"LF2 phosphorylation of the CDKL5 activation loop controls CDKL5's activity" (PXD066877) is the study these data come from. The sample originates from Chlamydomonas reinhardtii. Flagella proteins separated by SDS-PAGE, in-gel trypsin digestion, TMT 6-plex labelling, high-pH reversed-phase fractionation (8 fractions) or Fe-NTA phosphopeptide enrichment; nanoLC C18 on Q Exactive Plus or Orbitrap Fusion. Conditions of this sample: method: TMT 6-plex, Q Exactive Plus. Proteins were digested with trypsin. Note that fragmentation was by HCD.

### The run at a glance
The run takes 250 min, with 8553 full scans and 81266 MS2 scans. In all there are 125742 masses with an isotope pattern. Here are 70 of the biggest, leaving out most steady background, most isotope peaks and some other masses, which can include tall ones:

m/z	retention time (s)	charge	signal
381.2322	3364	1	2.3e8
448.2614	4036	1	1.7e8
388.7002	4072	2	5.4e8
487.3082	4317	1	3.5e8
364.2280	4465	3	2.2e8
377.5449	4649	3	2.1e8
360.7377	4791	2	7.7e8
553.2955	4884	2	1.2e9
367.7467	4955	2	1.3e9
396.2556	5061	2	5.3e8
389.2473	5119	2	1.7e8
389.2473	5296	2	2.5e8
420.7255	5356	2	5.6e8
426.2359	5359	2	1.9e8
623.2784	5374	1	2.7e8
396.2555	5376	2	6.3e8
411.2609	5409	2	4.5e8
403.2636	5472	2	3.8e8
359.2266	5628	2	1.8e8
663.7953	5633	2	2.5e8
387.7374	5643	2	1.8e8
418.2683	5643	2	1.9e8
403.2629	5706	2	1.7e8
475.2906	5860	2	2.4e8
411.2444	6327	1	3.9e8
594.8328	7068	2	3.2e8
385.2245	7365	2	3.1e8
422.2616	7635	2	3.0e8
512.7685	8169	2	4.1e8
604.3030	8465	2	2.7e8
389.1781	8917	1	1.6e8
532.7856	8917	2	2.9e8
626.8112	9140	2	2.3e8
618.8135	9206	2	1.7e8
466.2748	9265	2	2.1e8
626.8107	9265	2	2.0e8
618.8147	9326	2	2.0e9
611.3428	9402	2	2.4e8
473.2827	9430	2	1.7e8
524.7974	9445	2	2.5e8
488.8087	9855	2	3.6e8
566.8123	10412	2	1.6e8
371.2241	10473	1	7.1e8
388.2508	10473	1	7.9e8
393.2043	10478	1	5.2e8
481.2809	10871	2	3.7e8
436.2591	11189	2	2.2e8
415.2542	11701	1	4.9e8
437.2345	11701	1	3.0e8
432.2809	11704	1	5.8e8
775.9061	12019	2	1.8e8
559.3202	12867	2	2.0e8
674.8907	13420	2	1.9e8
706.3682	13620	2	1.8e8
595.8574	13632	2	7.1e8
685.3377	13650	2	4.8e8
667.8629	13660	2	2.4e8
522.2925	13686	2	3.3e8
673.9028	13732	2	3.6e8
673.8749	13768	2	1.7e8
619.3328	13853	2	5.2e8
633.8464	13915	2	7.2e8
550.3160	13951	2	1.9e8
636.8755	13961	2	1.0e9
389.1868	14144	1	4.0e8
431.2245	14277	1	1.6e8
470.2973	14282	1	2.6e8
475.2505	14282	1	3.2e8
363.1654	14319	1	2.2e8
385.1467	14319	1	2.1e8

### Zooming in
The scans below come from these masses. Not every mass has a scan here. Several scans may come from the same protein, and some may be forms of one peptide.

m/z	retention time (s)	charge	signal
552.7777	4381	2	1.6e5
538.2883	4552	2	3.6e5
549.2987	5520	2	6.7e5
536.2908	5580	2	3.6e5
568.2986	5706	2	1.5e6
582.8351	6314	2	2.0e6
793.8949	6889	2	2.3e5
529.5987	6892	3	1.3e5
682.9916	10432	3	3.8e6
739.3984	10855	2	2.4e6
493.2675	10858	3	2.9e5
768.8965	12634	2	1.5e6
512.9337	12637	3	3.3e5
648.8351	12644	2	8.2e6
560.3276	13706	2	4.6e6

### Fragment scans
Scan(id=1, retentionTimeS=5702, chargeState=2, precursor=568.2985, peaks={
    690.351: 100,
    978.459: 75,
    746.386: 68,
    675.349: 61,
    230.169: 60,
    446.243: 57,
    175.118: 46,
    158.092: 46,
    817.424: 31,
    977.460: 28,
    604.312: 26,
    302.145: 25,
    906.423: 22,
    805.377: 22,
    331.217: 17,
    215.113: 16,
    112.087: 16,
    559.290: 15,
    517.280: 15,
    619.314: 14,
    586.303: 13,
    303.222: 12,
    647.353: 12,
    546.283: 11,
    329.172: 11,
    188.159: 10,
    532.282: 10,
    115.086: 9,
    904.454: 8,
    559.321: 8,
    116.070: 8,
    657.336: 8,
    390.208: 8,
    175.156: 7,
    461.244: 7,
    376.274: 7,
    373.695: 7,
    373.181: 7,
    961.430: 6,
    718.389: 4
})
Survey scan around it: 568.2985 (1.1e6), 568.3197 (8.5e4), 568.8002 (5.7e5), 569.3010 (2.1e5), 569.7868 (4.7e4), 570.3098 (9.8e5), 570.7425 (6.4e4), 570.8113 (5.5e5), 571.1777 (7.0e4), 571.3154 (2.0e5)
Best candidate: (tmt)-TDASAAASGR
Confidence in the match: 99%
From: CFA20 domain-containing protein (CHLRE_06g309750v5, A0A2K3DRK1)
Labelled peaks:
112.087: R-NH3 immonium
158.092: y1-NH3
175.118: y1
215.113: y2-NH3
230.169: tag ion
302.145: y3-NH3
303.222: a1
331.217: b1
373.181: y4-NH3
390.208: y4
446.243: b2
461.244: y5
517.280: b3
532.282: y6
559.290: parent-H2O 2+
586.303: b4-H2O
604.312: b4
619.314: y7
647.353: a5
657.336: b5-H2O
675.349: b5
690.351: y8
718.389: a6
746.386: b6
805.377: y9
817.424: b7
904.454: b8

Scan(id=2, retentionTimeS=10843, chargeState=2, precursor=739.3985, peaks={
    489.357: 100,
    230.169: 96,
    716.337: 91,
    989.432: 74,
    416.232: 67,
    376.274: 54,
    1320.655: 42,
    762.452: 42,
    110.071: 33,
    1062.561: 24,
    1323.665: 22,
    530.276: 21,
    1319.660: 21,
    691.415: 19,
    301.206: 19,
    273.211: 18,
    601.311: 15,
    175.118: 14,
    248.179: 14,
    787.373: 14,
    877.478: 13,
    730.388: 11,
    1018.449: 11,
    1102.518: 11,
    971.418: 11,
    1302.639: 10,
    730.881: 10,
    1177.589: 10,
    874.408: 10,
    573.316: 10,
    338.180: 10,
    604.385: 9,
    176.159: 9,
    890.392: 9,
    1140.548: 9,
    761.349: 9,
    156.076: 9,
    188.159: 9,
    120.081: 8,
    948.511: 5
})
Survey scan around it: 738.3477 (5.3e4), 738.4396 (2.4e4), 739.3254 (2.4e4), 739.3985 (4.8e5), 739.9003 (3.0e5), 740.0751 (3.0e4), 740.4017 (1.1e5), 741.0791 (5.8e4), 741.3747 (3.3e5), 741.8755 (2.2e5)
Best candidate: (tmt)-ADNADASDLK(tmt)
Confidence in the match: 99%
From: Tubulin-specific chaperone A (CHLRE_16g670800v5, A8ISI4)
Labelled peaks:
230.169: tag ion
273.211: a1
301.206: b1
376.274: y1
416.232: b2
489.357: y2
530.276: b3
573.316: a4
601.311: b4
604.385: y3
691.415: y4
716.337: b5
730.388: parent-H2O 2+
730.881: parent-NH3 2+
762.452: y5
787.373: b6
874.408: b7
877.478: y6
948.511: y7
971.418: b8-H2O
989.432: b8
1062.561: y8
1102.518: b9
1177.589: y9

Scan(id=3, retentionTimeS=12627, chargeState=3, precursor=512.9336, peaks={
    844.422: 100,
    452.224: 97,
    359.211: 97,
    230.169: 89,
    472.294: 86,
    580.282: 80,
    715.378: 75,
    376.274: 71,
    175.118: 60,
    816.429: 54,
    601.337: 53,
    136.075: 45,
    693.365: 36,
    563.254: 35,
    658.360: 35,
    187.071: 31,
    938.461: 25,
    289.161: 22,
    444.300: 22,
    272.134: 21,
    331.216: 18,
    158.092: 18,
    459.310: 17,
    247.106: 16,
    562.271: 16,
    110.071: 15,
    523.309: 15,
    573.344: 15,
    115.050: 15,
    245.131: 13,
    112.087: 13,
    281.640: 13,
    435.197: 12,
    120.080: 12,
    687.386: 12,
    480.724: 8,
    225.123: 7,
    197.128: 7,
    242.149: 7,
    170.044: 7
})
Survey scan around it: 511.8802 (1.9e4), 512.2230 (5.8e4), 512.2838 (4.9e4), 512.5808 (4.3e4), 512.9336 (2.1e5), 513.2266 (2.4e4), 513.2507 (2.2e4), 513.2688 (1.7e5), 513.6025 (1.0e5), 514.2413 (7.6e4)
Best candidate: (tmt)-EIEGGELQYNR
Confidence in the match: 99%
From: Uncharacterized protein (CHLRE_05g238260v5, A0A2K3DSY9)
Labelled peaks:
112.087: R-NH3 immonium
115.050: internal-GG
136.075: Y immonium
158.092: y1-NH3
175.118: y1
187.071: internal-EG
230.169: tag ion
242.149: internal-LQ
272.134: y2-NH3
289.161: y2
331.216: a1
359.211: b1
435.197: y3-NH3
444.300: a2
452.224: y3
472.294: b2
562.271: y4-H2O
563.254: y4-NH3
573.344: a3
580.282: y4
601.337: b3
658.360: b4
687.386: a5
693.365: y5
715.378: b5
816.429: a6
844.422: b6

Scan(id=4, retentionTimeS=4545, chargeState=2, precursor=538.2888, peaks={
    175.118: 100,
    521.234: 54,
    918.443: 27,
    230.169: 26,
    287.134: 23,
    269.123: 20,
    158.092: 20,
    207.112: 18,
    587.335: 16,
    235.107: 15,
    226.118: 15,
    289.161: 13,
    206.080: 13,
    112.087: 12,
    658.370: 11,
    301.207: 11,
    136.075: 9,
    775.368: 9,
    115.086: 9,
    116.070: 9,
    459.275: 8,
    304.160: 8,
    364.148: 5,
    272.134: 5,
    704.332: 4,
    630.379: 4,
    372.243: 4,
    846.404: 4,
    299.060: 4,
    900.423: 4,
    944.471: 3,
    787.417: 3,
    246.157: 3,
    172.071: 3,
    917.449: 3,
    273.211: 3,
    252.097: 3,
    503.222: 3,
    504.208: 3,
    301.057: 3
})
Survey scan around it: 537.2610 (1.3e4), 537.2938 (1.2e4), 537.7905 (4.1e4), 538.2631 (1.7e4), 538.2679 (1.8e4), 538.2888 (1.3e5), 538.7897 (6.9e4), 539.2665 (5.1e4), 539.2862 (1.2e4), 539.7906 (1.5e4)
Best candidate: (tmt)-AASAGAEGGR
Confidence in the match: 90%
From: Uncharacterized protein (CHLRE_12g534200v5, A0A2K3D519)
Labelled peaks:
112.087: R-NH3 immonium
158.092: y1-NH3
175.118: y1
230.169: tag ion
272.134: y3-NH3
273.211: a1
287.134: internal-ASAG
289.161: y3
301.207: b1
372.243: b2
459.275: b3
587.335: b5
630.379: a6
658.370: b6
704.332: y8
775.368: y9
787.417: b7

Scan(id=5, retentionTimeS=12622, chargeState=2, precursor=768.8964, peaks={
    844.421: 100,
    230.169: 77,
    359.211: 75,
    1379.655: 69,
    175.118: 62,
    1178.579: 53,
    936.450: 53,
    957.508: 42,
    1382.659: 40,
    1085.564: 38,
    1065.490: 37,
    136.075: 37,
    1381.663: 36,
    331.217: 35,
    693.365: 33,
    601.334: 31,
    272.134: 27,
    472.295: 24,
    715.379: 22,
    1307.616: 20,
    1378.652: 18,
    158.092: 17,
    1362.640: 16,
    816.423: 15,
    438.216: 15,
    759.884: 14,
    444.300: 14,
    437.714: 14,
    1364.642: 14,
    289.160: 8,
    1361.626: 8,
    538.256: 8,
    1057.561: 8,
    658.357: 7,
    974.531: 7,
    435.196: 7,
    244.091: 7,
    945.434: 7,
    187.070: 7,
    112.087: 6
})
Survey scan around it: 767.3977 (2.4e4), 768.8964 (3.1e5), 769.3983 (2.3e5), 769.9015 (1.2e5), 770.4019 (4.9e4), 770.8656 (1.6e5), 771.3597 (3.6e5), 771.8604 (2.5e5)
The same neutral mass as scan 3, at another charge and at about the same time. Recurring here: scan 3's b2, b3, b4, b5, b6, y1, y2 and y5.
Best candidate: (tmt)-EIEGGELQYNR
Confidence in the match: 99%
From: Uncharacterized protein (CHLRE_05g238260v5, A0A2K3DSY9)
Labelled peaks:
112.087: R-NH3 immonium
136.075: Y immonium
158.092: y1-NH3
175.118: y1
187.070: internal-EG
230.169: tag ion
244.091: internal-EGG
272.134: y2-NH3
289.160: y2
331.217: a1
359.211: b1
435.196: y3-NH3
444.300: a2
472.295: b2
601.334: b3
658.357: b4
693.365: y5
715.379: b5
759.884: parent-H2O 2+
816.423: a6
844.421: b6
936.450: y8
957.508: b7
1057.561: a8
1065.490: y9
1085.564: b8
1178.579: y10

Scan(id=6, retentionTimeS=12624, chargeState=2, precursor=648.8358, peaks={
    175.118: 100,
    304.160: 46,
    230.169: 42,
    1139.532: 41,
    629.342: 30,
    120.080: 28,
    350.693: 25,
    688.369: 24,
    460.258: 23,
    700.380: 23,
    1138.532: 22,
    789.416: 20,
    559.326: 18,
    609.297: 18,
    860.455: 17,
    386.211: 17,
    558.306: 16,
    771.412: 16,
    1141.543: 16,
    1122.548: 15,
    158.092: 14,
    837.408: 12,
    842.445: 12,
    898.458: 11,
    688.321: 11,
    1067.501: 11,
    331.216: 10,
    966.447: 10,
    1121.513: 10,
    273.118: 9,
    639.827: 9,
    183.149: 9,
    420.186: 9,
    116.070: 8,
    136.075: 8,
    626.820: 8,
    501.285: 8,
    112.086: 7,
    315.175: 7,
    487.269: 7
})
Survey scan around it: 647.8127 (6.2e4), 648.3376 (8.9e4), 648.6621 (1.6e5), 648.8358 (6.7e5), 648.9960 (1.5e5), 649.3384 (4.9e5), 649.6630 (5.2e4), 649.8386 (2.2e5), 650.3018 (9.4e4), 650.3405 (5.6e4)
Best candidate: (tmt)-TEVETAFDR
Confidence in the match: 99%
From: HNH nuclease domain-containing protein (CHLRE_09g403900v5, A8J1M7)
Labelled peaks:
112.086: R-NH3 immonium
120.080: F immonium
158.092: y1-NH3
175.118: y1
230.169: tag ion
273.118: y2-NH3
331.216: b1
420.186: y3-NH3
460.258: b2
559.326: b3
609.297: y5
639.827: parent-H2O 2+
688.369: b4
771.412: b5-H2O
789.416: b5
837.408: y7
842.445: b6-H2O
860.455: b6
966.447: y8
1122.548: b8

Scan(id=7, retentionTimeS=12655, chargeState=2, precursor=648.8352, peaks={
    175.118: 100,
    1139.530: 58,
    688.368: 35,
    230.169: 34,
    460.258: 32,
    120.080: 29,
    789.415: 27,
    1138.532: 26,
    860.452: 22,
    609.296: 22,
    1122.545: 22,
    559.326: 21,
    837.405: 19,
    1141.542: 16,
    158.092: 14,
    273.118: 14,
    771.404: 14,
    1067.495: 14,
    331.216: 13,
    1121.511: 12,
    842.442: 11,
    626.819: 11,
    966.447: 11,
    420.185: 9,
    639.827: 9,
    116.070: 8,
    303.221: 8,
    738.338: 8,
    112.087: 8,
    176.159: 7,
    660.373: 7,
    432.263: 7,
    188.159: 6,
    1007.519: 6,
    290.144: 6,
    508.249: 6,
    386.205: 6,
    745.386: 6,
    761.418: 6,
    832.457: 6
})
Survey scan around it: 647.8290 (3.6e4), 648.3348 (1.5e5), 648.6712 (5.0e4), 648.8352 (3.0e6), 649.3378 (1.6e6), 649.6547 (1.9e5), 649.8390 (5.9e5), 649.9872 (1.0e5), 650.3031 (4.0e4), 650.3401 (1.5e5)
The same precursor as scan 6. Recurring here: scan 6's b4, b5, b6, b8, y1, y5, y7 and y8.
Best candidate: (tmt)-TEVETAFDR
Confidence in the match: 99%
From: HNH nuclease domain-containing protein (CHLRE_09g403900v5, A8J1M7)
Labelled peaks:
112.087: R-NH3 immonium
120.080: F immonium
158.092: y1-NH3
175.118: y1
230.169: tag ion
273.118: y2-NH3
290.144: y2
303.221: a1
331.216: b1
420.185: y3-NH3
432.263: a2
460.258: b2
508.249: y4
559.326: b3
609.296: y5
639.827: parent-H2O 2+
660.373: a4
688.368: b4
738.338: y6
761.418: a5
771.404: b5-H2O
789.415: b5
832.457: a6
837.405: y7
842.442: b6-H2O
860.452: b6
966.447: y8
1007.519: b7
1122.545: b8

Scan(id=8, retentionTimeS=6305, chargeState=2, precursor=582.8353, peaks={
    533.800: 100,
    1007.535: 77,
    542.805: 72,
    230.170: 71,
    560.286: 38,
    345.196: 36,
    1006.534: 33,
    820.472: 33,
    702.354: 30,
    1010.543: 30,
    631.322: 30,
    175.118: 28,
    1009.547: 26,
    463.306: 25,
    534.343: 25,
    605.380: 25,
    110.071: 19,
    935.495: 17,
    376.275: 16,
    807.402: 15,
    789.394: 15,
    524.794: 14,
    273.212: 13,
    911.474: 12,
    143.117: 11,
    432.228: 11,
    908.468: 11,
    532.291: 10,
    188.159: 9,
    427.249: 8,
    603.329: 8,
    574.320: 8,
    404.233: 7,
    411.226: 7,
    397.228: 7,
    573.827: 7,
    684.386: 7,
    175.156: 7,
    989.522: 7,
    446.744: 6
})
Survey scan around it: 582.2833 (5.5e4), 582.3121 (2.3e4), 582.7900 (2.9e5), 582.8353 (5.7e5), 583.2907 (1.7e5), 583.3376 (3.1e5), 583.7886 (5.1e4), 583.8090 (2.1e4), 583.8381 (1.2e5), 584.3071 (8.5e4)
Best candidate: (tmt)-DSQAASK(tmt)
Confidence in the match: 99%
From: ribose-5-phosphate isomerase (CHLRE_03g187450v5, A8IRQ1)
Labelled peaks:
230.170: tag ion
345.196: b1
376.275: y1
404.233: a2
432.228: b2
463.306: y2
532.291: a3
534.343: y3
560.286: b3
573.827: parent-H2O 2+
574.320: parent-NH3 2+
603.329: a4
605.380: y4
631.322: b4
702.354: b5
789.394: b6
820.472: y6

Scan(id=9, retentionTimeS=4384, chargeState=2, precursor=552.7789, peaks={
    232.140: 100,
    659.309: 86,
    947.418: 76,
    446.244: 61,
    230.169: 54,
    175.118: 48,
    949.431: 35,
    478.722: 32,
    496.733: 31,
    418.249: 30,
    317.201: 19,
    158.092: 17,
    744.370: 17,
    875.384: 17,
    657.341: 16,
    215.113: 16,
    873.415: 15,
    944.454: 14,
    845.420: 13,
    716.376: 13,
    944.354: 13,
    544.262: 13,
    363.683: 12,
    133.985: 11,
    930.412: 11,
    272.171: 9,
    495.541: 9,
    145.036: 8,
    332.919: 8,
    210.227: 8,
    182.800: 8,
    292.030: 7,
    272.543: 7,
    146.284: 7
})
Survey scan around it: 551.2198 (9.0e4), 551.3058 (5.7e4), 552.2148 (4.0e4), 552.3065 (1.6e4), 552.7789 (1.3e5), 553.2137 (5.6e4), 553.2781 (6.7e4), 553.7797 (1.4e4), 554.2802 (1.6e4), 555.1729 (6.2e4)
Best candidate: (tmt)-SEPNSEGR
Confidence in the match: 90%
From: Cilia- and flagella-associated protein 91 (CHLRE_07g330700v5, A0A2K3DJU2)
Labelled peaks:
158.092: y1-NH3
175.118: y1
215.113: y2-NH3
230.169: tag ion
232.140: y2
317.201: b1
418.249: a2
446.244: b2
544.262: parent-NH3 2+
657.341: b4
659.309: y6
716.376: a5
744.370: b5
845.420: a6
873.415: b6

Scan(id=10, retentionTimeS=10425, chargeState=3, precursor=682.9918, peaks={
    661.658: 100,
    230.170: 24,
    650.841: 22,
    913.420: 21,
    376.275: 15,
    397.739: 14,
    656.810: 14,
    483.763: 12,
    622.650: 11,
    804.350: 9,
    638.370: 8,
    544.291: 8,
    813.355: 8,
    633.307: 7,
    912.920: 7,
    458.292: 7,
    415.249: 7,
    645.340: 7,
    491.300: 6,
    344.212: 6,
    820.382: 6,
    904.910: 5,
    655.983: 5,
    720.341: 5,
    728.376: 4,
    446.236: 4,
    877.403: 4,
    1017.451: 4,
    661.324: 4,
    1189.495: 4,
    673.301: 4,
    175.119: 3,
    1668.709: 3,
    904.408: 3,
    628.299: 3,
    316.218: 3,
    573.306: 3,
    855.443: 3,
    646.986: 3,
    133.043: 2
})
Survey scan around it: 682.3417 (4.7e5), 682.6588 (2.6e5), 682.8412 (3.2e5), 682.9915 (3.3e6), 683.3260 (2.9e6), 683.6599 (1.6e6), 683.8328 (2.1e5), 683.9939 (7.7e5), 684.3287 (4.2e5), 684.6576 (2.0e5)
Best candidate: (tmt)-NAETM(ox)C(cam)EGDRFDK(tmt)
Confidence in the match: 99%
From: Kinesin associated protein (KAP, Q5G8B9)
Labelled peaks:
133.043: C(cam) immonium
230.170: tag ion
316.218: a1
344.212: b1
376.275: y1
397.739: y4 2+
415.249: b2
483.763: y6 2+
491.300: y2
544.291: b3
628.299: y8 2+
638.370: y3
645.340: b4
661.658: parent-CH4SO 3+
728.376: b5-CH4SO
1017.451: b7-CH4SO
1189.495: b9-CH4SO

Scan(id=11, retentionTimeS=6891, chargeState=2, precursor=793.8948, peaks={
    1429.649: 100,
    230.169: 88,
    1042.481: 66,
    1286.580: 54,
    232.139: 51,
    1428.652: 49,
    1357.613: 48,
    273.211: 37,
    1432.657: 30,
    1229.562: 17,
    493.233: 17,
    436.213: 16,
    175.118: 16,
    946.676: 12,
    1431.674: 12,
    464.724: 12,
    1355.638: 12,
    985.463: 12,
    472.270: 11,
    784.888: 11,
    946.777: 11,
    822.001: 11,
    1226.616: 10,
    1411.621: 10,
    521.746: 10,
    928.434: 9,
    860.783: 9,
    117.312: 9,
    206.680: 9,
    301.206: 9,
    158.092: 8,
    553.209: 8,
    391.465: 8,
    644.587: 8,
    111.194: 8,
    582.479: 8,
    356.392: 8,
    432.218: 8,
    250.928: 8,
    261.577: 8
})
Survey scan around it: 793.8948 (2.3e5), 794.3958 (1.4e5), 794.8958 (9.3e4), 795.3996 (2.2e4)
Best candidate: (tmt)-AGGGGGGGGGGGGGIAEGR
Confidence in the match: 98%
From: Uncharacterized protein (CHLRE_03g206700v5, A0A2K3DZ22)
Labelled peaks:
158.092: y1-NH3
175.118: y1
230.169: tag ion
232.139: y2
273.211: a1
301.206: b1
432.218: y4
472.270: b4
784.888: parent-H2O 2+
928.434: b12
985.463: b13
1042.481: b14
1226.616: b16
1229.562: y17
1286.580: y18
1355.638: b17

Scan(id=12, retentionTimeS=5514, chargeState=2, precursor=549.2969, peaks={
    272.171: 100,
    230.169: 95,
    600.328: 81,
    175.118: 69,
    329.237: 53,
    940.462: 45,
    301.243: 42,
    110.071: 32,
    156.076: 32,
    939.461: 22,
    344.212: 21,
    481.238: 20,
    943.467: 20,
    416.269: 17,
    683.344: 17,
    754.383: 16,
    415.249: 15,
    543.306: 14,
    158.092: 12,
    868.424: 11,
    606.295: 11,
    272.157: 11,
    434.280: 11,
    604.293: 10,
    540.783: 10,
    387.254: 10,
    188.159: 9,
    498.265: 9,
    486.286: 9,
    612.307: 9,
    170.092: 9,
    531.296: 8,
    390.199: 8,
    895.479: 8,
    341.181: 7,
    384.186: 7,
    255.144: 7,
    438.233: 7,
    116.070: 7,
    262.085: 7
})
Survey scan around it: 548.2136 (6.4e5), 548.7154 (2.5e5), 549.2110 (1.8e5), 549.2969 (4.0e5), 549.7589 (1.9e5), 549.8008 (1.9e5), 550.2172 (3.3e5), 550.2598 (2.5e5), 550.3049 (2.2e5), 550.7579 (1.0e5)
Best candidate: (tmt)-NAAGGPPER
Confidence in the match: 99%
From: Uncharacterized protein (CHLRE_03g206700v5, A0A2K3DZ22)
Labelled peaks:
158.092: y1-NH3
175.118: y1
230.169: tag ion
344.212: b1
384.186: y3-NH3
387.254: a2
415.249: b2
481.238: y4-NH3
486.286: b3
498.265: y4
540.783: parent-NH3 2+
543.306: b4
600.328: b5
612.307: y6
683.344: y7
754.383: y8

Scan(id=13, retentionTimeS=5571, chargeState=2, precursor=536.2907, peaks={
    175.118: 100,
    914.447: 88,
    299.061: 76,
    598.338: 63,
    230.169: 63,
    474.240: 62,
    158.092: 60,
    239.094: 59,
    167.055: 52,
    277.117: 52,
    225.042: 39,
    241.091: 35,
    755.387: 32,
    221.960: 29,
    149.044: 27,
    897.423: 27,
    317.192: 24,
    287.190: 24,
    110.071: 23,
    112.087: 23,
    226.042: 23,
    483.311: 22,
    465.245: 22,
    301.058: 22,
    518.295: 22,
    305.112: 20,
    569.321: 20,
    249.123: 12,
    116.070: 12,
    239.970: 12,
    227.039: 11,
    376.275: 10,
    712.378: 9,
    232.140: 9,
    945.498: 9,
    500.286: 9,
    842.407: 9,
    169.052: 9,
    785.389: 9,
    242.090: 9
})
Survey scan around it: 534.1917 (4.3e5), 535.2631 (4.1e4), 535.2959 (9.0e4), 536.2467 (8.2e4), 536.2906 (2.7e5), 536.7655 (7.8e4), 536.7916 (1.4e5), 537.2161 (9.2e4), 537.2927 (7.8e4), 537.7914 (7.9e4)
Best candidate: (tmt)-GPVDNQGR
Confidence in the match: 99%
From: Peptidase C1A papain C-terminal domain-containing protein (CHLRE_17g697300v5, A0A2K3CNP0)
Labelled peaks:
112.087: R-NH3 immonium
158.092: y1-NH3
175.118: y1
230.169: tag ion
232.140: y2
287.190: b1
474.240: y4
483.311: b3
598.338: b4
712.378: b5
785.389: y7

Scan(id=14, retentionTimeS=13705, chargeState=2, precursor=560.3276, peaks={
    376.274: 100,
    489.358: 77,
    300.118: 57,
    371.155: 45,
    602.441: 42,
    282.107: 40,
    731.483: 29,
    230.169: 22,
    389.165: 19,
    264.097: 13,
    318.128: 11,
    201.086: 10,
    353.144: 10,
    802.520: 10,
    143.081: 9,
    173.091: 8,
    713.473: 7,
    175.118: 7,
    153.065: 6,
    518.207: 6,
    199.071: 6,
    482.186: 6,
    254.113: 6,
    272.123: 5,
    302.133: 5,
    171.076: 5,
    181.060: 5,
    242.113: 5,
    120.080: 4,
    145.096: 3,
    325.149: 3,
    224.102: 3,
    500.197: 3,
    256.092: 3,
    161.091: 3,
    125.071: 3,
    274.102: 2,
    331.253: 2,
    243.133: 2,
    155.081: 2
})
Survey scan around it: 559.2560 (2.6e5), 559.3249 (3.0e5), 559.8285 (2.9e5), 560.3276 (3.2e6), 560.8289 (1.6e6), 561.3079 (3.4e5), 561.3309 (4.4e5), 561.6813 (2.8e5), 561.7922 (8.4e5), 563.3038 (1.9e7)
Best candidate: (ac)-SSTAELIK(tmt)
Confidence in the match: 99%
From: Tubulin-specific chaperone A (CHLRE_16g670800v5, A8ISI4)
Labelled peaks:
145.096: internal-TA-CO
155.081: internal-TA-H2O
173.091: internal-TA
199.071: b2-H2O
201.086: internal-AE
230.169: tag ion
243.133: internal-EL
300.118: b3-H2O
302.133: internal-TAE
318.128: b3
371.155: b4-H2O
376.274: y1
389.165: b4
489.358: y2
500.197: b5-H2O
518.207: b5
602.441: y3
713.473: y4-H2O
731.483: y4
802.520: y5

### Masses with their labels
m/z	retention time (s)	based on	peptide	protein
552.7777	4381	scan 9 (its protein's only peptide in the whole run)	(tmt)-SEPNSEGR	Cilia- and flagella-associated protein 91 (A0A2K3DJU2) (rests on one peptide)
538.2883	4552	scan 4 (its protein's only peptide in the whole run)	(tmt)-AASAGAEGGR	Uncharacterized protein (A0A2K3D519) (rests on one peptide)
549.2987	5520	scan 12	(tmt)-NAAGGPPER	Uncharacterized protein (A0A2K3DZ22)
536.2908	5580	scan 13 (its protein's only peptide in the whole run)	(tmt)-GPVDNQGR	Peptidase C1A papain C-terminal domain-containing protein (A0A2K3CNP0) (rests on one peptide)
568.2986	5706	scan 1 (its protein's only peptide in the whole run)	(tmt)-TDASAAASGR	CFA20 domain-containing protein (A0A2K3DRK1) (rests on one peptide)
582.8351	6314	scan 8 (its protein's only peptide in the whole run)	(tmt)-DSQAASK(tmt)	ribose-5-phosphate isomerase (A8IRQ1) (rests on one peptide)
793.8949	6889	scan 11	(tmt)-AGGGGGGGGGGGGGIAEGR	Uncharacterized protein (A0A2K3DZ22)
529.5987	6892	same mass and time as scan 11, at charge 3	(tmt)-AGGGGGGGGGGGGGIAEGR	Uncharacterized protein (A0A2K3DZ22)
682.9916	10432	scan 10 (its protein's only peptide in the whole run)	(tmt)-NAETM(ox)C(cam)EGDRFDK(tmt)	KAP (rests on one peptide)
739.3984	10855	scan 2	(tmt)-ADNADASDLK(tmt)	Tubulin-specific chaperone A (A8ISI4)
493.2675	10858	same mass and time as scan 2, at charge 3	(tmt)-ADNADASDLK(tmt)	Tubulin-specific chaperone A (A8ISI4)
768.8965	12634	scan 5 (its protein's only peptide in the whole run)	(tmt)-EIEGGELQYNR	Uncharacterized protein (A0A2K3DSY9) (rests on one peptide)
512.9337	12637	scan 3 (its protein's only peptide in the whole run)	(tmt)-EIEGGELQYNR	Uncharacterized protein (A0A2K3DSY9) (rests on one peptide)
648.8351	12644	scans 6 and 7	(tmt)-TEVETAFDR	HNH nuclease domain-containing protein (A8J1M7)
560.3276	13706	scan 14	(ac)-SSTAELIK(tmt)	Tubulin-specific chaperone A (A8ISI4)

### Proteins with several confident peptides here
- Scans 2 and 14: 2 peptides of Tubulin-specific chaperone A (CHLRE_16g670800v5, A8ISI4). These scans cover residues 2-9 and 44-53 of its 112 residues.
- Scans 11 and 12: 2 peptides of Uncharacterized protein (CHLRE_03g206700v5, A0A2K3DZ22). These scans cover residues 1010-1028 and 1228-1236 of its 1713 residues.